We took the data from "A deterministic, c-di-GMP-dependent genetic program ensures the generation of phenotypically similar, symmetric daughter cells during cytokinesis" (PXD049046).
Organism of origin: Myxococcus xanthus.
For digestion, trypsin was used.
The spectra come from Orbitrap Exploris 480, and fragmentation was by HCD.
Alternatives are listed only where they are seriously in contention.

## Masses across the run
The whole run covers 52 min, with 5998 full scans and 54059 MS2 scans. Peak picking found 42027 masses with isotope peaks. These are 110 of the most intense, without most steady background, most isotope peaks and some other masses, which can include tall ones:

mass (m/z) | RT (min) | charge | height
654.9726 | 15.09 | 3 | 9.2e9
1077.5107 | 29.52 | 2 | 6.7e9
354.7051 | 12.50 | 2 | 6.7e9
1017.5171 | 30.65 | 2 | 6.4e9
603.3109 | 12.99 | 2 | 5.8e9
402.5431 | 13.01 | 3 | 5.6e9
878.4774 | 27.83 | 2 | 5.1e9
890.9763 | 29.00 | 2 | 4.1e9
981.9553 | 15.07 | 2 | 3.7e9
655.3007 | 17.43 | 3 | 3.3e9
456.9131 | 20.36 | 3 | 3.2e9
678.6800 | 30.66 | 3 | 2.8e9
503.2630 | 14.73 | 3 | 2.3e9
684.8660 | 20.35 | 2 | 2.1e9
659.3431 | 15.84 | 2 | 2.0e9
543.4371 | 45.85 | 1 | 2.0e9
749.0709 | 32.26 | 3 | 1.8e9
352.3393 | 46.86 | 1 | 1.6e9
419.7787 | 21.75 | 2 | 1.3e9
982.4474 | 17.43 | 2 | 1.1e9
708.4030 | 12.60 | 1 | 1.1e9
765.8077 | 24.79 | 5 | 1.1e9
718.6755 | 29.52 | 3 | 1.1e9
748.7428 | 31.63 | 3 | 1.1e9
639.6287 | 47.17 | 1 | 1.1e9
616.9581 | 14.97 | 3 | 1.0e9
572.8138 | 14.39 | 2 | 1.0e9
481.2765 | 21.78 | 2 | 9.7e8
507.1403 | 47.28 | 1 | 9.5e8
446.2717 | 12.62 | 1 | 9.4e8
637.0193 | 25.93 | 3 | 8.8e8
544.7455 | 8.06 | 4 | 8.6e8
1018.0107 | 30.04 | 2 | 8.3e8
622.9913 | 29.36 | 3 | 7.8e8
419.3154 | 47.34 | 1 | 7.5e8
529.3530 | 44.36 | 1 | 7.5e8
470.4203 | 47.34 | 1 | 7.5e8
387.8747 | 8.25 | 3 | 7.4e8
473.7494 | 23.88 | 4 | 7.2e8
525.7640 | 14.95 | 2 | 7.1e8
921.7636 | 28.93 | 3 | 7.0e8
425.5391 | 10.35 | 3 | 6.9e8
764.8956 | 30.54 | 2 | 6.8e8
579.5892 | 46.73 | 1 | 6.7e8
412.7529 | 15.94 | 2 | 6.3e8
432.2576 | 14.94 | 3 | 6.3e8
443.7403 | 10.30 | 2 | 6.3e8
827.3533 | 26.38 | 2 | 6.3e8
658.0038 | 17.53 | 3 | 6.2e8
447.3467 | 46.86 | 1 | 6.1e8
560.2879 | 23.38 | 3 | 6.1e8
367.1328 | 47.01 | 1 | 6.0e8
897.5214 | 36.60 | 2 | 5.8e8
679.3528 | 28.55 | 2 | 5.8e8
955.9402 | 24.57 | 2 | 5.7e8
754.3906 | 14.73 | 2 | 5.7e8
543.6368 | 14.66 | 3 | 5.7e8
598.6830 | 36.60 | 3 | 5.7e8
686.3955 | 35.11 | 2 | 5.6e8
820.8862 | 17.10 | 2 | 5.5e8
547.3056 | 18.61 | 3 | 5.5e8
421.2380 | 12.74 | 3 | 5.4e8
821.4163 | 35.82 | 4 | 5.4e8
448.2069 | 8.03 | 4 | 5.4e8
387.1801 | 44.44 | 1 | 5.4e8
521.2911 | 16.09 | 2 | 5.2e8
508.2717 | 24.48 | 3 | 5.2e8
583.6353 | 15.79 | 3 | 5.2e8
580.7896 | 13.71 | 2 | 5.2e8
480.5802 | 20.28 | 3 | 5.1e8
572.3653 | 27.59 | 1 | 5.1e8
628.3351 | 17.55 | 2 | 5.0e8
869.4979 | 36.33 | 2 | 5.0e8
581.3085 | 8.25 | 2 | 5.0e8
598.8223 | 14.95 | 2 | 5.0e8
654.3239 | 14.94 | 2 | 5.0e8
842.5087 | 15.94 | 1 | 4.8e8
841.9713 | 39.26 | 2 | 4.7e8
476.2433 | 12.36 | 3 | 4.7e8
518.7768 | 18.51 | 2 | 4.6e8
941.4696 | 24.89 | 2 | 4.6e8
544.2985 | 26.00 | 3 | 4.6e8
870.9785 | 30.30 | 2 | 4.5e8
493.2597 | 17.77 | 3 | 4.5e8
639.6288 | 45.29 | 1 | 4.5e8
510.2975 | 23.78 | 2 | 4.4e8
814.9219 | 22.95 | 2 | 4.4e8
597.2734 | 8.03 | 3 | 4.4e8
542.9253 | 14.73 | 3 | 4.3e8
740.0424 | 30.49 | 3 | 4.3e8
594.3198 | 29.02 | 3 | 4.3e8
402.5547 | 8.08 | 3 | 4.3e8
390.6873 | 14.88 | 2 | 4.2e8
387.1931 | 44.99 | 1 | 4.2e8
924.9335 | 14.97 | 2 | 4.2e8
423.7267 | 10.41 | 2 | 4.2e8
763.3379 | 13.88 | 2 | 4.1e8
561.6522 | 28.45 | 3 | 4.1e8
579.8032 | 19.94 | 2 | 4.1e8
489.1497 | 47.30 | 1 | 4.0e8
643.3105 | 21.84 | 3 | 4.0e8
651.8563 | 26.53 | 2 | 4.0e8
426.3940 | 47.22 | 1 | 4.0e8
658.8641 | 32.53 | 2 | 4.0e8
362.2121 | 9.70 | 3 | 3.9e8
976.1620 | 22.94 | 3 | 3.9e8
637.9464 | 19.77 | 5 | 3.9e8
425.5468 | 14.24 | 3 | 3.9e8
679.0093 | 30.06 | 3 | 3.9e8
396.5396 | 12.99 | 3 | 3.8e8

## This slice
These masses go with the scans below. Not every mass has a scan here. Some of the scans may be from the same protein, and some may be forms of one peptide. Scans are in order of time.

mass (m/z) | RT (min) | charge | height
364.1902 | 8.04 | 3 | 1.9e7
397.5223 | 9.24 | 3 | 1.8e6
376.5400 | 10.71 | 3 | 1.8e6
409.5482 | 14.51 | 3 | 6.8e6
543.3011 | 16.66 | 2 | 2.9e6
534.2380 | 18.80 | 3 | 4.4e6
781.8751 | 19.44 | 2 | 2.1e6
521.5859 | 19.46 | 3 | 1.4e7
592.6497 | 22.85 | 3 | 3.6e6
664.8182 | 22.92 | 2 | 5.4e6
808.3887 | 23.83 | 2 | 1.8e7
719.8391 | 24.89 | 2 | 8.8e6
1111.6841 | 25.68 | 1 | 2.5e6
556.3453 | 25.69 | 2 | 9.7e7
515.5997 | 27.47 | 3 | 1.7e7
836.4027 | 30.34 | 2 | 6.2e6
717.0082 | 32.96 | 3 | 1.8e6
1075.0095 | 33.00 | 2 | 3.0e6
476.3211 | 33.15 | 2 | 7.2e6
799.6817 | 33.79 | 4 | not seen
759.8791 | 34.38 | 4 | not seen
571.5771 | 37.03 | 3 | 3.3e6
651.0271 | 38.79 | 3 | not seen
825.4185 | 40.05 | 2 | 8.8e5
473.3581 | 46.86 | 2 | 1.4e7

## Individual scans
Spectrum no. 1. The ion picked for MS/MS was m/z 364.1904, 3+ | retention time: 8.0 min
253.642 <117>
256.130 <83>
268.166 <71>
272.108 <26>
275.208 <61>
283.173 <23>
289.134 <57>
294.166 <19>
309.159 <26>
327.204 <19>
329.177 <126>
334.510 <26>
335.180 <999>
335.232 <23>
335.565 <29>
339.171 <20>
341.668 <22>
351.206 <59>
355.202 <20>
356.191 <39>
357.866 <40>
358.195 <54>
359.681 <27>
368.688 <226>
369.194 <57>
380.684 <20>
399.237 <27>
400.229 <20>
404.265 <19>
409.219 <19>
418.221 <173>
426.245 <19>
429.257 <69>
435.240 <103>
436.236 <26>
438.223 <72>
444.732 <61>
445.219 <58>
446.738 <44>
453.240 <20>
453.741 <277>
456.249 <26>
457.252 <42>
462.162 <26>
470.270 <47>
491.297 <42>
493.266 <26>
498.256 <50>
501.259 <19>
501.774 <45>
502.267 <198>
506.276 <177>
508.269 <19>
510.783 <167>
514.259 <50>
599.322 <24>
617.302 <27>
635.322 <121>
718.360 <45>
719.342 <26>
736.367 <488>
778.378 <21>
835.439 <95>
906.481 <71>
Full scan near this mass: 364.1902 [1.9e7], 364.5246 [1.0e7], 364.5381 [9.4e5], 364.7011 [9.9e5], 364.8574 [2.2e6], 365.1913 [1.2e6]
What each peak is: {"335.180": "y9+++", "736.367": "y6", "453.741": "y8++", "368.688": "y6++", "502.267": "y9++", "506.276": "y4", "418.221": "y7++", "635.322": "y5", "253.642": "y4++", "435.240": "y3", "835.439": "y7", "256.130": "b3", "268.166": "int. PAV", "906.481": "y8", "444.732": "y8-H2O++", "275.208": "y2", "289.134": "int. C(cam)K", "498.256": "int. PAVTE", "718.360": "y6-H2O", "359.681": "y6-H2O++", "493.266": "y9-H2O++", "719.342": "y6-NH3", "309.159": "y5-H2O++", "456.249": "b5", "355.202": "b4", "409.219": "y7-H2O++", "327.204": "a4"}
Candidates:
1. SPAVTEAC(cam)KK (very strong)
From: Fumarate hydratase class I (fumB, Q1D7K8)

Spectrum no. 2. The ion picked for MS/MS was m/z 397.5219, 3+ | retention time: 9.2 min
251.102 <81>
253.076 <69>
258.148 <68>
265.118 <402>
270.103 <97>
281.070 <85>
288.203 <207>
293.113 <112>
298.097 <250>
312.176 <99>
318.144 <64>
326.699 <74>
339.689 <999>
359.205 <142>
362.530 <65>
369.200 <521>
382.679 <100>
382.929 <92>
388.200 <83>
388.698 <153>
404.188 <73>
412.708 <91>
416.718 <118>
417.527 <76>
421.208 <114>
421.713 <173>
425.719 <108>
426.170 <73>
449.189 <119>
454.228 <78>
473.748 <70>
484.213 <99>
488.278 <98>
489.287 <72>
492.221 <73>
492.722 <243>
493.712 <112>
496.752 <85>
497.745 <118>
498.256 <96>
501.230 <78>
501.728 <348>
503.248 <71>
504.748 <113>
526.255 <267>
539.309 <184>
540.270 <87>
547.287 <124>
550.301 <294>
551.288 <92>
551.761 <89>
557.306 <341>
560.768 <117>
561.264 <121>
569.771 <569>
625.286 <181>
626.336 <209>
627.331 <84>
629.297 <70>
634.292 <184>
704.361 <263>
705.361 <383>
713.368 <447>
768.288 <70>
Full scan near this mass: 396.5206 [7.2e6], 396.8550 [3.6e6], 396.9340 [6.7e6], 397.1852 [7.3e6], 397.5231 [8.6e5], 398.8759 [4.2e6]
What each peak is: {"404.188": "y4", "503.248": "y9++", "629.297": "b6"}
Candidates:
1. GAGKWEASGGDR (strong)
From: Biosynthetic arginine decarboxylase (speA, Q1D8R4)
Apparently also in the isolation window: GPYESGSGHSSGLGHR (4+), giving y2 312.176, b3 318.144, y3 369.200, y5 539.309, y6 626.336, y7 713.368

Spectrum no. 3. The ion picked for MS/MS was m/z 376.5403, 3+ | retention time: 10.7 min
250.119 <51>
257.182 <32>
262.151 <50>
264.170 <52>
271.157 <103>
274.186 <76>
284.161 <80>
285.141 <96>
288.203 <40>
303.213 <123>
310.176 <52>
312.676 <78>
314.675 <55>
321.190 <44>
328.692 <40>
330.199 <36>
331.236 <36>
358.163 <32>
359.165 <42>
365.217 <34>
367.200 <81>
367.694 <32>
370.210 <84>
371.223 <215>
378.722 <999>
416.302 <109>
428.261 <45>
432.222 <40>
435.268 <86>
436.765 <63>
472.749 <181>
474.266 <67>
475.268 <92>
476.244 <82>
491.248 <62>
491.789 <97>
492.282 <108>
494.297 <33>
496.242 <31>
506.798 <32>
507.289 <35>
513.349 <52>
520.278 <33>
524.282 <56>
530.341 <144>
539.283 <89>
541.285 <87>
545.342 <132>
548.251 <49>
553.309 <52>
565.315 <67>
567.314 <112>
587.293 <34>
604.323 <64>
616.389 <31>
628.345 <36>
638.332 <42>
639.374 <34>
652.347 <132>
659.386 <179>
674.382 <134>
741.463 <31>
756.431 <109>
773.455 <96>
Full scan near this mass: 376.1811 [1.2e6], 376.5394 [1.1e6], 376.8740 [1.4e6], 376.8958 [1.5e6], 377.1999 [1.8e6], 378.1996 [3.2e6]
What each peak is: {"378.722": "y6++", "659.386": "y5", "530.341": "y4", "303.213": "y2", "756.431": "y6", "435.268": "y7++", "370.210": "y6-NH3++", "491.248": "b8++", "321.190": "y5-H2O++", "330.199": "y5++"}
Candidates:
1. EELPEQVRK (very strong)
From: Serine/threonine protein kinase (MXAN_6183, Q1CZ59)

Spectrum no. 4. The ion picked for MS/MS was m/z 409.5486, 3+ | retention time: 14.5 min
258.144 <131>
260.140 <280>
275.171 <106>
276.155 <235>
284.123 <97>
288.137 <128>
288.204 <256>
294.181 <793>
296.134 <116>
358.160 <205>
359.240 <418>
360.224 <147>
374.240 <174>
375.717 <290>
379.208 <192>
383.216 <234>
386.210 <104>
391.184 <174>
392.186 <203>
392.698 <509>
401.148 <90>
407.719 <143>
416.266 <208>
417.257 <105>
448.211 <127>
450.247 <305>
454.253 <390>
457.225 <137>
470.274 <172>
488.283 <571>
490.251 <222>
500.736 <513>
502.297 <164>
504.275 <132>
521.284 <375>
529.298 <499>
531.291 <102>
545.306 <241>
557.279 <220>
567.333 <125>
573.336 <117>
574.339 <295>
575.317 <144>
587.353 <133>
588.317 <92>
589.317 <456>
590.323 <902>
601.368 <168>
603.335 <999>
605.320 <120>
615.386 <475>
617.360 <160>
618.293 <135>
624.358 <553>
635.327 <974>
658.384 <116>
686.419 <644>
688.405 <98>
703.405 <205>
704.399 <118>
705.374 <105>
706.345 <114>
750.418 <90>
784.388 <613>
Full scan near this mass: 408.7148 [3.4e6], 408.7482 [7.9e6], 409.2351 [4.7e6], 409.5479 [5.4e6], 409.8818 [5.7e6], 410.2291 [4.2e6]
What each peak is: {"784.388": "y7", "624.358": "y6", "500.736": "y9++", "392.698": "y7++", "454.253": "y4", "383.216": "y3", "557.279": "y10++", "448.211": "y8-H2O++", "567.333": "y5"}
Candidates:
1. LLSEC(cam)GLAHAR (very strong)
From: Ferric uptake regulation protein (BHS09_18260, A0AAE6G8C7)
Apparently also in the isolation window: ALNAAGFR (2+), giving y3 379.208, y4 450.247, y5 521.284, y6 635.327

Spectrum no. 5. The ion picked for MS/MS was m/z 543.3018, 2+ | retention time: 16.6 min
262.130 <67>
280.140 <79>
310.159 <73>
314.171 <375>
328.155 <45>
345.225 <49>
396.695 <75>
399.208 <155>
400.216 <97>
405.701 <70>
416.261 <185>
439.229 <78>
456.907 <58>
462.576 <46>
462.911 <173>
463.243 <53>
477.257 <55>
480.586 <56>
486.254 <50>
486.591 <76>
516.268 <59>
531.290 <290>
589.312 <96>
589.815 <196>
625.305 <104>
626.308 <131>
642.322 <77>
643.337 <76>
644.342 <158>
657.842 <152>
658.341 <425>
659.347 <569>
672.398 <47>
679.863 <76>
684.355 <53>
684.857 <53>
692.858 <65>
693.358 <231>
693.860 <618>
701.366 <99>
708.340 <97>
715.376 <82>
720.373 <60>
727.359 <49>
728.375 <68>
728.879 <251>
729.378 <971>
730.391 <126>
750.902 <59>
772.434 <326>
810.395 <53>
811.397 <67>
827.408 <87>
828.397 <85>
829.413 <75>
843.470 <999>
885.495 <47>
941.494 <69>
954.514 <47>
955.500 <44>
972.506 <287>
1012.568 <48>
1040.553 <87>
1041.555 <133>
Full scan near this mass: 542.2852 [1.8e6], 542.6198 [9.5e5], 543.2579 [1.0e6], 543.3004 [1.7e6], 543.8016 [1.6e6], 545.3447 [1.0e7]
What each peak is: {"843.470": "y8", "659.347": "y6", "314.171": "b3", "772.434": "y7", "531.290": "y5", "972.506": "y9", "416.261": "y4", "642.322": "y6-NH3", "345.225": "y3"}
Candidates:
1. IEALQDAVAR (very strong)
From: Ferric uptake regulation protein (BHS09_18260, A0AAE6G8C7)

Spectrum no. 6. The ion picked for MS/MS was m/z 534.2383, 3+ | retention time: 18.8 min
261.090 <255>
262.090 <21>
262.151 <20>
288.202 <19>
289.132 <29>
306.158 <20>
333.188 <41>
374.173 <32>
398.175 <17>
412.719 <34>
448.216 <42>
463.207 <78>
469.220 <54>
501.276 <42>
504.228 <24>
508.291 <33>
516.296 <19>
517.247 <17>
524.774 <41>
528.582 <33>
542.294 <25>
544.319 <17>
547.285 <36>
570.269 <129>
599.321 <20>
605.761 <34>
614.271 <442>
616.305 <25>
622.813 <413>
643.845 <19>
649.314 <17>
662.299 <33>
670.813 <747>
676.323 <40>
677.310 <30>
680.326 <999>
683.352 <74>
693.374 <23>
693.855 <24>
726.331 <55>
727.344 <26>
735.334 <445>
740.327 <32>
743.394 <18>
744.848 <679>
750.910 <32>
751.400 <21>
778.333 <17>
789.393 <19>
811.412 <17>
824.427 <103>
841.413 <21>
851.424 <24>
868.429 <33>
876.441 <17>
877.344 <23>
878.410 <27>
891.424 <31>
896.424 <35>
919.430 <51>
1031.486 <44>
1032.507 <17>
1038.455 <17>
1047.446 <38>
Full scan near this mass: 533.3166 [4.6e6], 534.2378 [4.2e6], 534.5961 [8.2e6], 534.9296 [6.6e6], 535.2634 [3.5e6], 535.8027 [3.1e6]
What each peak is: {"670.813": "y10++", "735.334": "y11++", "614.271": "y9++", "261.090": "b2", "463.207": "y3", "726.331": "y11-H2O++", "1047.446": "y8-NH3", "605.761": "y9-NH3++", "662.299": "y10-NH3++", "374.173": "b3", "504.228": "y7++", "877.344": "y6-NH3"}
Candidates:
1. MELYGLC(cam)RDC(cam)QR (strong)
From: Ferric uptake regulation protein (BHS09_18260, A0AAE6G8C7)
Apparently also in the isolation window: LEDGRYGQLTYMR (3+), giving y2 306.158, y3 469.220, y4 570.269, y5 683.352, y6 811.412, y7 868.429, b8 919.430, b9 1032.507

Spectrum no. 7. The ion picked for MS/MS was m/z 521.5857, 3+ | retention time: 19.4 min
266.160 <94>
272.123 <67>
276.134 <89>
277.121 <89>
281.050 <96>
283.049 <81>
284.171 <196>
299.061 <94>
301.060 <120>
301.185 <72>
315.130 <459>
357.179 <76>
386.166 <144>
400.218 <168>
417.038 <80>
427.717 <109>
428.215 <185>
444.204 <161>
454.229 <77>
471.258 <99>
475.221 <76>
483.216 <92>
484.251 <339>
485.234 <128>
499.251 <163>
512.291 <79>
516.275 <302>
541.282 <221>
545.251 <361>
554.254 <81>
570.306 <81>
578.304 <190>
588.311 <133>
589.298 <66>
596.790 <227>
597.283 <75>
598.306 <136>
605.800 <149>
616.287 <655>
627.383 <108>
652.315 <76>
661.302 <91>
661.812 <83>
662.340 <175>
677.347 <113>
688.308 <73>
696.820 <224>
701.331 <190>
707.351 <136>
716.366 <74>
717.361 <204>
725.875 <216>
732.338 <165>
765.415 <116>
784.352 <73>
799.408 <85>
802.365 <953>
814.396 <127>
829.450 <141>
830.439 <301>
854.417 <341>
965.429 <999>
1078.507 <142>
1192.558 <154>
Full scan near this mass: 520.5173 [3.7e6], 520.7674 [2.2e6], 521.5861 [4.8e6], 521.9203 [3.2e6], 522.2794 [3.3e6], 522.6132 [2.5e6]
What each peak is: {"965.429": "y7", "802.365": "y6", "616.287": "y5", "315.130": "int. AEN", "545.251": "y4", "696.820": "y11++", "284.171": "y2", "428.215": "int. AENI", "732.338": "y12++", "444.204": "y3", "1192.558": "y9", "386.166": "int. AAEN", "1078.507": "y8", "485.234": "b5", "266.160": "y2-H2O", "483.216": "y7++", "661.302": "y10++", "357.179": "int. ENI", "784.352": "y6-H2O", "688.308": "y11-NH3++", "272.123": "int. AAE"}
Candidates:
1. VAAENIYWATC(cam)HK (very strong)
From: Biosynthetic arginine decarboxylase (speA, Q1D8R4)

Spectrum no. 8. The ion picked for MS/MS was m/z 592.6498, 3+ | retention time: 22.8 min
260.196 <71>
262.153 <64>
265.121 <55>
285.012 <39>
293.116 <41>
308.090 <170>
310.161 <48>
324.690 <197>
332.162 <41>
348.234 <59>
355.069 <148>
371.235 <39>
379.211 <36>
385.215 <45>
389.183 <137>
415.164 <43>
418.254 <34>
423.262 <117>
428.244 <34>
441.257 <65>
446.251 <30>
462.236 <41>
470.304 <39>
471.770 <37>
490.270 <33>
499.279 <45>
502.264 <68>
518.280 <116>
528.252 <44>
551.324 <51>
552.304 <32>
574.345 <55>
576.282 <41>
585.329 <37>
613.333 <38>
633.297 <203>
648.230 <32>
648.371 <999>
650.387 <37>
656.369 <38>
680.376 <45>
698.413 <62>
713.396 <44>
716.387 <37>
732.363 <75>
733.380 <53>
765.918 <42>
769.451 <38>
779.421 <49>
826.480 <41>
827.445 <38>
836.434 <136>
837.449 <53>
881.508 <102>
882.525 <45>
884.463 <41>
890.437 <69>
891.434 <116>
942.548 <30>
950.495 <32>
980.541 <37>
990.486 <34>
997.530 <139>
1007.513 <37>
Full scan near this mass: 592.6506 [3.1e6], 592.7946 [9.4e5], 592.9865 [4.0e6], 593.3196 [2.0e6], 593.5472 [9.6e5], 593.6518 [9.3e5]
What each peak is: {"648.371": "y5", "324.690": "y5++", "997.530": "b10", "389.183": "int. PQY", "836.434": "y7", "423.262": "y3", "260.196": "y2", "698.413": "b6", "551.324": "y4", "779.421": "y6", "499.279": "b10++", "462.236": "b9-NH3++", "826.480": "b8", "371.235": "b3", "470.304": "b4", "769.451": "b7", "613.333": "b12++", "1007.513": "y9", "990.486": "y9-NH3", "490.270": "b10-H2O++", "950.495": "y8"}
Candidates:
1. IKEVLDAGNGMPQYLK (very strong)
From: Fumarate hydratase class I (fumB, Q1D7K8)

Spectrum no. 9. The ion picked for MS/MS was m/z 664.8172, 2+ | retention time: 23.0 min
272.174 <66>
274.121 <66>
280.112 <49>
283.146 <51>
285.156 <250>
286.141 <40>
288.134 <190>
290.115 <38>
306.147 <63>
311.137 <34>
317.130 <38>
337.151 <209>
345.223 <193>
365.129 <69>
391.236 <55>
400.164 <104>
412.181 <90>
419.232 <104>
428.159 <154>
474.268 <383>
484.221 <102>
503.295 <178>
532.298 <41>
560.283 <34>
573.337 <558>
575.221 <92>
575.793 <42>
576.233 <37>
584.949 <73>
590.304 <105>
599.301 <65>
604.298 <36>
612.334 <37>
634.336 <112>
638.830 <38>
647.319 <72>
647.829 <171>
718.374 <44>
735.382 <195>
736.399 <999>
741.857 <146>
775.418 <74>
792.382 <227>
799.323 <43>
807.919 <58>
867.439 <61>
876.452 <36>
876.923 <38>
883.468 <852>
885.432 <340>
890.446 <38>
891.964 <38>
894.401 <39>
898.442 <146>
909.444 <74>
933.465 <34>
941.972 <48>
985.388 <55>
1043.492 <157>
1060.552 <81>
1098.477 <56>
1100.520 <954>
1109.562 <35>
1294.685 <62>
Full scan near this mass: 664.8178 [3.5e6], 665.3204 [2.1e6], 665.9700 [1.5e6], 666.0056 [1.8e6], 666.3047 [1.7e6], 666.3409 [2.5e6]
What each peak is: {"736.399": "y6", "1100.520": "y9", "883.468": "y7", "573.337": "y5", "474.268": "y4", "345.223": "y3", "1043.492": "y8", "428.159": "b4-H2O", "365.129": "int. GC(cam)F", "283.146": "int. FY-CO", "286.141": "b3", "317.130": "int. VGC(cam)", "311.137": "int. FY"}
Candidates:
1. EVGC(cam)FYVEVAR (very strong)
From: Biosynthetic arginine decarboxylase (speA, Q1D8R4)

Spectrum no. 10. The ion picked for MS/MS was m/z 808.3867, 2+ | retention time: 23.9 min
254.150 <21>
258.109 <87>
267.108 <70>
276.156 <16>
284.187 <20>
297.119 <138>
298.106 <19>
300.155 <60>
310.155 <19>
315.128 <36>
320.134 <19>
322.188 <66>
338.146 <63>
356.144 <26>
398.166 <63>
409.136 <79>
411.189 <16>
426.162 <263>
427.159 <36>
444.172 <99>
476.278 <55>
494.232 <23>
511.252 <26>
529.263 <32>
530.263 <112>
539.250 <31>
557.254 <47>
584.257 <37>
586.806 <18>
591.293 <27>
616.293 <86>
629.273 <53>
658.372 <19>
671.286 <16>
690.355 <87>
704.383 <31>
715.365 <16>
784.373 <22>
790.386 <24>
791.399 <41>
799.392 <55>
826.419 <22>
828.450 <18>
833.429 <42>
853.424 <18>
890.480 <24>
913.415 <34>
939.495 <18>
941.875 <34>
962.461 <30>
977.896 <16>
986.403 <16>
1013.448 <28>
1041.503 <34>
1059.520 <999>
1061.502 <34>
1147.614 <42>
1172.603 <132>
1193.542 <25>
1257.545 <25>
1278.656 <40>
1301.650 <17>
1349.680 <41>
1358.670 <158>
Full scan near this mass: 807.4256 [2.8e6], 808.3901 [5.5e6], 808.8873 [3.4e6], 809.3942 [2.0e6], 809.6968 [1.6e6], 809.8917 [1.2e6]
What each peak is: {"1059.520": "y9", "426.162": "b4-H2O", "1358.670": "y12", "297.119": "b3-H2O", "1172.603": "y10", "530.263": "y9++", "444.172": "b4", "258.109": "b2", "300.155": "int. GEI", "799.392": "precursor-H2O++", "476.278": "y4", "557.254": "b5", "833.429": "y7", "584.257": "int. PEELD", "315.128": "b3", "1041.503": "y9-H2O", "529.263": "a5", "539.250": "b5-H2O", "704.383": "y6", "962.461": "y8", "591.293": "y5", "356.144": "int. PEE", "298.106": "b3-NH3", "586.806": "y10++", "1301.650": "y11", "671.286": "int. PEELDS", "276.156": "y2"}
Candidates:
1. EQGEIPEELDSLEK (very strong)
From: Biosynthetic arginine decarboxylase (speA, Q1D8R4)

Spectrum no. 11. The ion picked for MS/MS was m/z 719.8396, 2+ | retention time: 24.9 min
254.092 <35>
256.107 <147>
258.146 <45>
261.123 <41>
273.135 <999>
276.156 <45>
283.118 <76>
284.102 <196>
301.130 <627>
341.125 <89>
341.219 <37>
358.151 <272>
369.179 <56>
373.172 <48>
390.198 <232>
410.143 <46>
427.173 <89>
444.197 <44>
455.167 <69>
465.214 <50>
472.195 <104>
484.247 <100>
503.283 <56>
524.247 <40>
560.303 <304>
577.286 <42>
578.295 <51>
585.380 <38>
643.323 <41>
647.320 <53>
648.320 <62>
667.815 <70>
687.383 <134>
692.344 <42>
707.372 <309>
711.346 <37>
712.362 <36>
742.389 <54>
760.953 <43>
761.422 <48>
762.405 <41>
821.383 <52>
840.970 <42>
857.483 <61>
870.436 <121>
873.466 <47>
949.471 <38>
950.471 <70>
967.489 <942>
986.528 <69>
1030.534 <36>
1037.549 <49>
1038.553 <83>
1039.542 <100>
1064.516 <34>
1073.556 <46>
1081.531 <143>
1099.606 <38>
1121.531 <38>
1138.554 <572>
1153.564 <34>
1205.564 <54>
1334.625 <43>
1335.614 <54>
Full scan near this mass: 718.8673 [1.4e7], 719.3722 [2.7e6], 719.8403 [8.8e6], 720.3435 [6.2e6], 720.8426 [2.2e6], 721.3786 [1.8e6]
What each peak is: {"273.135": "a2", "967.489": "y8", "301.130": "b2", "1138.554": "y10", "707.372": "y6", "560.303": "y5", "358.151": "b3", "390.198": "y3", "284.102": "b2-NH3", "1081.531": "y9", "870.436": "y7", "472.195": "b4", "484.247": "y8++", "341.125": "b3-NH3", "283.118": "b2-H2O", "950.471": "y8-NH3", "455.167": "b4-NH3", "503.283": "y4", "578.295": "int. PYFGI", "465.214": "int. PYFG", "373.172": "y3-NH3", "258.146": "y2-H2O", "276.156": "y2", "444.197": "a4", "692.344": "int. PYFGIN", "261.123": "int. PY", "1121.531": "y10-NH3", "949.471": "y8-H2O"}
Candidates:
1. NWGNPYFGINEK (very strong)
From: Biosynthetic arginine decarboxylase (speA, Q1D8R4)

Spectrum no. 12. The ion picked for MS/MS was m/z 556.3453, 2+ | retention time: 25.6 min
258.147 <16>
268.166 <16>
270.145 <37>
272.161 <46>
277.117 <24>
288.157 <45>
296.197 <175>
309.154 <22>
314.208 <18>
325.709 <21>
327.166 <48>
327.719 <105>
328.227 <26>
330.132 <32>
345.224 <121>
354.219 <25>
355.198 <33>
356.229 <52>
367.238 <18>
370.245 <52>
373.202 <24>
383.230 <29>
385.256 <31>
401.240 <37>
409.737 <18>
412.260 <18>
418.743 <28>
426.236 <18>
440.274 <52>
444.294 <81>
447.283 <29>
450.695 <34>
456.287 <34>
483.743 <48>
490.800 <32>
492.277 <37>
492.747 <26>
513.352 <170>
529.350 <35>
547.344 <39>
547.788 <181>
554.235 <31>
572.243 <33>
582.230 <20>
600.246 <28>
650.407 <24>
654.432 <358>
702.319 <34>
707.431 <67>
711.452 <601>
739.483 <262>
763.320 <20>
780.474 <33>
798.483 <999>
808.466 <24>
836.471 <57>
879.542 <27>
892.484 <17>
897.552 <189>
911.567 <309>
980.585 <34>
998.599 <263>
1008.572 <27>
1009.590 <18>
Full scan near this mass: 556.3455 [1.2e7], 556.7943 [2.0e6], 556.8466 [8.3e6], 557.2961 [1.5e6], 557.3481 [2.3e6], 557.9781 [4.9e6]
What each peak is: {"798.483": "y8", "711.452": "y7", "654.432": "y6", "911.567": "y9", "998.599": "y10", "296.197": "b3-H2O", "345.224": "y3", "327.719": "y6++", "444.294": "y4", "356.229": "y7++", "288.157": "int. SLS", "547.344": "precursor-H2O++", "401.240": "b4", "270.145": "int. SLS-H2O", "980.585": "y10-H2O", "456.287": "y9++", "780.474": "y8-H2O", "355.198": "int. LSGP", "490.800": "y10-H2O++", "383.230": "b4-H2O", "447.283": "y9-H2O++", "314.208": "b3", "258.147": "int. LSG", "268.166": "int. GPL"}
Candidates:
1. LSLSGPLVVAR (very strong)
From: Fumarate hydratase class I (fumB, Q1D7K8)
Apparently also in the isolation window: TLGTPIAAIVR (2+), giving b3 272.161, y5 529.350, y7 739.483, y9 897.552

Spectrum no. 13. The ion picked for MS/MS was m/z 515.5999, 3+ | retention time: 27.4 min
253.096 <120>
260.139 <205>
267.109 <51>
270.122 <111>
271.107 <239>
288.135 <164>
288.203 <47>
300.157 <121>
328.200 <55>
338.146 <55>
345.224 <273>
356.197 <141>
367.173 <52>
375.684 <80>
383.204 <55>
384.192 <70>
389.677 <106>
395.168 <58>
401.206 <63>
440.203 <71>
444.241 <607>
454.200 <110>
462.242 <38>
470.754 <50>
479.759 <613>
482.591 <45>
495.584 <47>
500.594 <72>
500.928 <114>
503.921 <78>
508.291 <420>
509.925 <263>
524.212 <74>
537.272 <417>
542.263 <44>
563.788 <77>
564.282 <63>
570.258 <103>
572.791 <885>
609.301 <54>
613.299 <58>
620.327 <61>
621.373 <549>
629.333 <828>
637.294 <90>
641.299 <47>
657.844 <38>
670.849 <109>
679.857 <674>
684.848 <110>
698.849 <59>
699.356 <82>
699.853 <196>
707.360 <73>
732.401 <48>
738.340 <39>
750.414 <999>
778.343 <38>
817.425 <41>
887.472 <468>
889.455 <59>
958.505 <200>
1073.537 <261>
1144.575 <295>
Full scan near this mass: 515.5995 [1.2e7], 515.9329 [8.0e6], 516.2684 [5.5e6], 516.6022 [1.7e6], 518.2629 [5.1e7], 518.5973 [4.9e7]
What each peak is: {"750.414": "y6", "572.791": "y10++", "629.333": "y11++", "679.857": "y12++", "479.759": "y8++", "444.241": "y7++", "621.373": "y5", "887.472": "y7", "508.291": "y4", "537.272": "y9++", "1144.575": "y10", "345.224": "y3", "509.925": "precursor-NH3+++", "1073.537": "y9", "260.139": "a2", "958.505": "y8", "288.135": "b2", "300.157": "int. LAD", "270.122": "b2-H2O", "670.849": "y12-H2O++", "563.788": "y10-H2O++", "564.282": "y10-NH3++", "401.206": "int. TLAD", "620.327": "y11-H2O++", "395.168": "int. ADAH", "338.146": "int. AHE", "328.200": "y3-NH3", "383.204": "b3-H2O", "267.109": "int. HE", "470.754": "y8-H2O++", "732.401": "y6-H2O", "288.203": "y2"}
Candidates:
1. WTLADAHELYGIR (very strong)
From: Biosynthetic arginine decarboxylase (speA, Q1D8R4)

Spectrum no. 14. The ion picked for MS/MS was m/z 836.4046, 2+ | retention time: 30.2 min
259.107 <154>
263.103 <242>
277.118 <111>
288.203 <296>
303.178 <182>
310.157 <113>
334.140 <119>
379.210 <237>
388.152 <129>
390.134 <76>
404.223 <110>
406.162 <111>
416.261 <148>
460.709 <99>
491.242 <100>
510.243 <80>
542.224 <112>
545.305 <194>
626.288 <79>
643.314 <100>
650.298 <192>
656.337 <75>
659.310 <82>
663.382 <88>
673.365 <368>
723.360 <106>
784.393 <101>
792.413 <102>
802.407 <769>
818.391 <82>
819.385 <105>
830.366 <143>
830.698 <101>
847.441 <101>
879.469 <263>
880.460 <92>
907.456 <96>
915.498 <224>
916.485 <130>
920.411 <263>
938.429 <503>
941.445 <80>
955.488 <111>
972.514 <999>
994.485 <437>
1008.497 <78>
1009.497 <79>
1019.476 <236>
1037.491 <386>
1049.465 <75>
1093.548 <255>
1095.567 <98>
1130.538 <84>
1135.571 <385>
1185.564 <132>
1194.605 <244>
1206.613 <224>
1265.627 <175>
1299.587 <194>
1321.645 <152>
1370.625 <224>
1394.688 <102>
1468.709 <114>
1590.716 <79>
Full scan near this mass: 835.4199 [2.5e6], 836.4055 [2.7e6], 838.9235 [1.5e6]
What each peak is: {"994.485": "y8", "288.203": "y2", "879.469": "y7", "1093.548": "y9", "1194.605": "y10", "1265.627": "y11", "259.107": "b2-H2O", "388.152": "b3-H2O", "277.118": "b2", "406.162": "b3", "792.413": "y6", "1394.688": "y12", "663.382": "y5", "659.310": "b6-H2O"}
Candidates:
1. EFEATVDSEFLDIR as its M+1 isotope (very strong)
From: Uncharacterized protein (HNV28_20570, A0A7Y4IK29)

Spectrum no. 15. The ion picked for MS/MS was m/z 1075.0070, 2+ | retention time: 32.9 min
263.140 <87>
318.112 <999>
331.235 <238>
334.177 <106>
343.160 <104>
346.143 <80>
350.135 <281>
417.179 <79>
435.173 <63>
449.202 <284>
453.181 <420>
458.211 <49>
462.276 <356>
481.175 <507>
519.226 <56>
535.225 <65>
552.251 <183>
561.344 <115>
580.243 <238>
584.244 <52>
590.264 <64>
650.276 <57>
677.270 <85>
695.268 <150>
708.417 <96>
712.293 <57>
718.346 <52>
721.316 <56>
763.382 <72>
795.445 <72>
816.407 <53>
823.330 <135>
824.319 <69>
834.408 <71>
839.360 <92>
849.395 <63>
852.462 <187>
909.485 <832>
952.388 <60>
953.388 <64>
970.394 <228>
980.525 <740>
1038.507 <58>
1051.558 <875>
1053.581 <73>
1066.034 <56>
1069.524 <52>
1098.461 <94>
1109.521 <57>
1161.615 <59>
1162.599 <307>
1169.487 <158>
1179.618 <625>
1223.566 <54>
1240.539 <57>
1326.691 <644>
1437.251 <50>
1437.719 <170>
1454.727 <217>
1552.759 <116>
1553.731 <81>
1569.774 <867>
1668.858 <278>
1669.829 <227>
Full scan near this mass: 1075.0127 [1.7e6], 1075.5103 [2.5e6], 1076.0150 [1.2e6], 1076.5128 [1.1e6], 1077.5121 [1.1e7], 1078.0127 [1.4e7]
What each peak is: {"318.112": "b3", "1051.558": "y11", "1569.774": "y15", "909.485": "y9", "980.525": "y10", "1326.691": "y13", "1179.618": "y12", "481.175": "b4", "453.181": "a4", "462.276": "y4", "1162.599": "y12-NH3", "449.202": "int. DAYV", "350.135": "int. DAY", "1668.858": "y16", "331.235": "y3", "580.243": "b5", "970.394": "b8", "1454.727": "y14", "852.462": "y8", "552.251": "a5", "1437.719": "y14-NH3", "1169.487": "b10", "695.268": "b6", "823.330": "b7", "1552.759": "y15-NH3", "561.344": "y5", "334.177": "int. AYV", "343.160": "int. VDQ", "708.417": "y6", "1098.461": "b9", "263.140": "int. YV", "677.270": "b6-H2O", "795.445": "y7", "953.388": "b8-H2O M+1", "952.388": "b8-H2O", "1161.615": "y12-H2O", "1240.539": "b11"}
Candidates:
1. MDAYVDQFQAAGGSFVMLAK (very strong)
From: Fumarate hydratase class I (fumB, Q1D7K8)

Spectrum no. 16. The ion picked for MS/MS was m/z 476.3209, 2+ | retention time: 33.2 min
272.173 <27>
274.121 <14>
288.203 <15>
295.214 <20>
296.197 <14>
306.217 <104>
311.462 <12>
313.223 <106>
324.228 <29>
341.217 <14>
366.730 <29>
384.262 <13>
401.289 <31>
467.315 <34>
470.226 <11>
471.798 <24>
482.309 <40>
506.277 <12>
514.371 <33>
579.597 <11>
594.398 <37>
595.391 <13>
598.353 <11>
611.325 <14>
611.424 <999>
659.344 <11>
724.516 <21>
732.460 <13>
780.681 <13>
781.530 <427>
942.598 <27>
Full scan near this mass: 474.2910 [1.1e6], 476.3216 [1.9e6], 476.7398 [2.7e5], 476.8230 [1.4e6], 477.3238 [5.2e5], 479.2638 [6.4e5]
What each peak is: {"611.424": "y5", "781.530": "y7", "313.223": "a4", "306.217": "y5++", "594.398": "y5-NH3", "467.315": "precursor-H2O++", "514.371": "y4", "401.289": "y3", "324.228": "int. LPL", "724.516": "y6", "288.203": "y2", "341.217": "b4", "384.262": "y3-NH3"}
Candidates:
1. GIGLPLLIR (very strong)
From: Biosynthetic arginine decarboxylase (speA, Q1D8R4)

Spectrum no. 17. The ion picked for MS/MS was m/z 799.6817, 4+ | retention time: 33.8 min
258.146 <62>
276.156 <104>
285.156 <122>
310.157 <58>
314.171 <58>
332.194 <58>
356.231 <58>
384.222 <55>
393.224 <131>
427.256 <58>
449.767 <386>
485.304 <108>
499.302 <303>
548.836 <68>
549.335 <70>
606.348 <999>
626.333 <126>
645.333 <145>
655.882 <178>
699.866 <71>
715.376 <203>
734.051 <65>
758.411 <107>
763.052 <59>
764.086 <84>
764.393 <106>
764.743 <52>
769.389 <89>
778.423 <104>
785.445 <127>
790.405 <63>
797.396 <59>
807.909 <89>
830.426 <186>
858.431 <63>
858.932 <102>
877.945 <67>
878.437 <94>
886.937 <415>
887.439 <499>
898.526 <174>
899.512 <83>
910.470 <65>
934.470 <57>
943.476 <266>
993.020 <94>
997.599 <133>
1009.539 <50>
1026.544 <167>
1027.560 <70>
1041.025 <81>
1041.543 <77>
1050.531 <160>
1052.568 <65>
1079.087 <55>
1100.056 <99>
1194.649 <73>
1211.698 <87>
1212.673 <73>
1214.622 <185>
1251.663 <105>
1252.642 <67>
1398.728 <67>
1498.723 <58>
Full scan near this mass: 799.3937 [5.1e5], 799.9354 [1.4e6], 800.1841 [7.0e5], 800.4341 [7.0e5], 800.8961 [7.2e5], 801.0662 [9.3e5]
What each peak is: {"606.348": "b12++", "887.439": "y17++ M+1", "886.937": "y17++", "449.767": "b9++", "499.302": "b10++", "943.476": "y18++", "830.426": "y7", "655.882": "b13++", "898.526": "b9", "1026.544": "y9", "1050.531": "y20++", "997.599": "b10", "393.224": "b8++", "785.445": "b8", "626.333": "y12++", "764.393": "y14++", "1251.663": "y12", "276.156": "y2", "858.932": "y16++ M+1", "1100.056": "y21++", "993.020": "y19++", "878.437": "y17-NH3++", "807.909": "y15++", "1211.698": "b12", "899.512": "b18++", "1194.649": "y11", "699.866": "y13++", "549.335": "b11++ M+1", "548.836": "b11++", "1398.728": "y13", "877.945": "y17-H2O++", "858.431": "y16++", "258.146": "y2-H2O", "314.171": "int. VVD", "427.256": "int. LVVD", "934.470": "y18-H2O++", "384.222": "b8-H2O++"}
Candidates:
1. AVVAHHAVLVVDVLGTSEFGPAPVPDKVDEK (very strong)
From: Biosynthetic arginine decarboxylase (speA, Q1D8R4)

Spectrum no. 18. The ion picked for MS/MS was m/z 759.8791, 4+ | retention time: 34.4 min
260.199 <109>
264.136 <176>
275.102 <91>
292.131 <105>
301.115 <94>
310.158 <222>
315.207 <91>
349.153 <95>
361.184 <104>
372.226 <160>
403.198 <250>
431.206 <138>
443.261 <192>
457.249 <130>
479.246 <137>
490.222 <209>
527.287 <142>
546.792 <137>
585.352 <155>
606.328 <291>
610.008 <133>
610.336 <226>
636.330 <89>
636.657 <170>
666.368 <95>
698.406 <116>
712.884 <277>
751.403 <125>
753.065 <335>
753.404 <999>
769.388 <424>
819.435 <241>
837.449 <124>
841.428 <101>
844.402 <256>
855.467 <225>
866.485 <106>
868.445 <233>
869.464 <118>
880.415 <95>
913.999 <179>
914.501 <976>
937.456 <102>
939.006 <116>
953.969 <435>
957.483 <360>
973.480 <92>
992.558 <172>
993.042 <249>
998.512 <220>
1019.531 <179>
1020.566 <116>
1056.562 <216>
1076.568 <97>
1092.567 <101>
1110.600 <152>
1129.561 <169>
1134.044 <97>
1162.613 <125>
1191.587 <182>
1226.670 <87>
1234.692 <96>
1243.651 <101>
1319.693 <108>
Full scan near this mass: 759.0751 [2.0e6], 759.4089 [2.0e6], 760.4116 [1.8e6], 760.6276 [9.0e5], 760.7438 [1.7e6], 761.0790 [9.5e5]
What each peak is: {"953.969": "y16++", "769.388": "y7", "606.328": "y6", "868.445": "y8", "998.512": "b10", "443.261": "y5", "1129.561": "b11", "372.226": "y4", "698.406": "b6", "292.131": "int. YAG", "937.456": "b17++", "841.428": "y14++", "1134.044": "b20++", "301.115": "int. AGN(deam)G", "315.207": "y3", "636.330": "y16+++"}
Candidates:
1. IKEVLDAGN(deam)GMPQYLKDYMVYYAGPAK as its M+1 isotope (strong)
From: Fumarate hydratase class I (fumB, Q1D7K8)

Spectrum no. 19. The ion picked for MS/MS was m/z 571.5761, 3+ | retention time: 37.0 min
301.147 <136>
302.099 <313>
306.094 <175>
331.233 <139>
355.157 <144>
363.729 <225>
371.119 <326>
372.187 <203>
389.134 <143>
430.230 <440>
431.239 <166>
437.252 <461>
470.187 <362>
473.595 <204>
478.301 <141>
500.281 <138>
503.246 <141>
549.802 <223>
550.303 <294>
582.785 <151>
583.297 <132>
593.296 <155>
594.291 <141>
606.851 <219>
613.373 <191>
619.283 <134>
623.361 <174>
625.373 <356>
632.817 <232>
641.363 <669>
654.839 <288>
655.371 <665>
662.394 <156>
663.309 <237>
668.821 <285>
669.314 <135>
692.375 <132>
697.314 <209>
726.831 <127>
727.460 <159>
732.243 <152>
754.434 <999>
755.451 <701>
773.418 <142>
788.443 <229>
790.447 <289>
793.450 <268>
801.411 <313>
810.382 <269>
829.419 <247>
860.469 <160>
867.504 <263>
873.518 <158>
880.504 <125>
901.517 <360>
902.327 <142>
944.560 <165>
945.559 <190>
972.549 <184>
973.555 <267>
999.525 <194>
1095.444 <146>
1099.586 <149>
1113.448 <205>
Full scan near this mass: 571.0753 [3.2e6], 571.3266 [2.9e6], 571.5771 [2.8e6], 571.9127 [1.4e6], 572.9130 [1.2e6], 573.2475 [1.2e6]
What each peak is: none
Candidates: unidentified
Several fragments fit a peptide of similar m/z: ILREEIFAPLVGLHVYPDAK (4+), giving y4 430.230, y5 593.296, b5 641.363, y7 829.419, b7 901.517, b8 972.549, y9 999.525

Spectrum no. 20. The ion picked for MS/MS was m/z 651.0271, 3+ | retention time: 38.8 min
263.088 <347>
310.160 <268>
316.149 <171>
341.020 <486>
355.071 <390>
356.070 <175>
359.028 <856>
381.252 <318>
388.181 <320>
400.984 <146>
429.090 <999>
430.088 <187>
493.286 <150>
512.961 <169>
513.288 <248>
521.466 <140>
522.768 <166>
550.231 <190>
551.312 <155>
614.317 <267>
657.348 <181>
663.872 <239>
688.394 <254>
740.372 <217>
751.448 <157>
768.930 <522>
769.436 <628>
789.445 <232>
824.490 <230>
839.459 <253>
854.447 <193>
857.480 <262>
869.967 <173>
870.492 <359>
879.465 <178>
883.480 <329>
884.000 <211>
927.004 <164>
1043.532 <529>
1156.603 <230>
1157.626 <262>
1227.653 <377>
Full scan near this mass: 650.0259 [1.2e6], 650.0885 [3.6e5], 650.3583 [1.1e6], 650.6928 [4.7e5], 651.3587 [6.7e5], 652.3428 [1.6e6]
What each peak is: {"769.436": "y14++ M+1", "1043.532": "y9", "768.930": "y14++", "1227.653": "y11", "614.317": "y11++", "663.872": "y12++", "1156.603": "y10", "740.372": "y6"}
Candidates:
1. SVVEPLVALGFVHLEEGR (strong)
From: Methyltransferase domain-containing protein (HNV28_05270, A0A7Y4IFM7)

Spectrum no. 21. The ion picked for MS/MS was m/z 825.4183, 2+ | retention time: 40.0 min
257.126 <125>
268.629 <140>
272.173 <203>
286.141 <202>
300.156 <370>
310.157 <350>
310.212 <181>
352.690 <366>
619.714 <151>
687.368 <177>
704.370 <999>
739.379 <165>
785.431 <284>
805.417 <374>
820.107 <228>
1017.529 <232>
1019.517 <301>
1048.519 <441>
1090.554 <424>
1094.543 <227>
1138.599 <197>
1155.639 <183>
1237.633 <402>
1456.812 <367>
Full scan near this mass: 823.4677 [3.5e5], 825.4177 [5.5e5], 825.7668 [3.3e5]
What each peak is: none
Candidates: no reliable match

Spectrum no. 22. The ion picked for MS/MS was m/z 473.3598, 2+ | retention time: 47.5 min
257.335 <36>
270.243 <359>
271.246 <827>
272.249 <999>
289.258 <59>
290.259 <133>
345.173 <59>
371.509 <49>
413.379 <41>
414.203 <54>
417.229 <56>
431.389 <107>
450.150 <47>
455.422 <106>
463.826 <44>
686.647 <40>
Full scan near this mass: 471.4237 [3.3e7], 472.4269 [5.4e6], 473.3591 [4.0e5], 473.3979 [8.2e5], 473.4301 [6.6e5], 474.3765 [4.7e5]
What each peak is: none
Candidates: no reliable match

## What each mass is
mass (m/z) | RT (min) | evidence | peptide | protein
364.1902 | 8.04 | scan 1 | SPAVTEAC(cam)KK | fumB
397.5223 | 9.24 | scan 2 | GAGKWEASGGDR | speA
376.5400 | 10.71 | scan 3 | EELPEQVRK | Serine/threonine protein kinase (Q1CZ59)
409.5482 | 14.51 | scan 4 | LLSEC(cam)GLAHAR | Ferric uptake regulation protein (A0AAE6G8C7)
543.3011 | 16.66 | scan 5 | IEALQDAVAR | Ferric uptake regulation protein (A0AAE6G8C7)
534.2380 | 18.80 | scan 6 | MELYGLC(cam)RDC(cam)QR | Ferric uptake regulation protein (A0AAE6G8C7)
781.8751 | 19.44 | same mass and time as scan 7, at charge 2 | VAAENIYWATC(cam)HK | speA
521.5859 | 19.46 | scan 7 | VAAENIYWATC(cam)HK | speA
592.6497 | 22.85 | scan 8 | IKEVLDAGNGMPQYLK | fumB
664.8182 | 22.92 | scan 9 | EVGC(cam)FYVEVAR | speA
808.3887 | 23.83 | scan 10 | EQGEIPEELDSLEK | speA
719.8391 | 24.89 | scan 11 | NWGNPYFGINEK | speA
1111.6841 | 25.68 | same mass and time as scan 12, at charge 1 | LSLSGPLVVAR | fumB
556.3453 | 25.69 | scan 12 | LSLSGPLVVAR | fumB
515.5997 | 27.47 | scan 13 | WTLADAHELYGIR | speA
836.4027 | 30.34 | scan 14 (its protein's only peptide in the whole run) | EFEATVDSEFLDIR as its M+1 isotope | Uncharacterized protein (A0A7Y4IK29) (rests on one peptide)
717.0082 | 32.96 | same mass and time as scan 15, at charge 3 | MDAYVDQFQAAGGSFVMLAK | fumB
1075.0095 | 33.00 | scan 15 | MDAYVDQFQAAGGSFVMLAK | fumB
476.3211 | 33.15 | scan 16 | GIGLPLLIR | speA
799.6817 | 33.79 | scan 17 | AVVAHHAVLVVDVLGTSEFGPAPVPDKVDEK | speA
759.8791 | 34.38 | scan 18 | IKEVLDAGN(deam)GMPQYLKDYMVYYAGPAK as its M+1 isotope | fumB
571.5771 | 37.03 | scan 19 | unlabelled | -
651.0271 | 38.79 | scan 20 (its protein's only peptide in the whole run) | SVVEPLVALGFVHLEEGR | Methyltransferase domain-containing protein (A0A7Y4IFM7) (rests on one peptide)
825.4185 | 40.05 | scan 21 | unlabelled | -
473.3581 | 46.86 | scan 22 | unlabelled | -

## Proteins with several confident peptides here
- Scans 1, 8, 12, 15 and 18: 5 peptides of Fumarate hydratase class I (fumB, Q1D7K8). These scans cover residues 405-415, 422-448, 466-485 and 489-498 of its 569 residues.
- Scans 2, 7, 9, 10, 11, 13, 16 and 17: 8 peptides of Biosynthetic arginine decarboxylase (speA, Q1D8R4). These scans cover residues 30-54, 82-90, 230-241, 290-300, 365-395, 444-456 and 463-476 of its 696 residues.
- Scans 4, 5 and 6: 3 peptides of Ferric uptake regulation protein (BHS09_18260, A0AAE6G8C7). These scans cover residues 53-63, 100-109 and 120-131 of its 139 residues.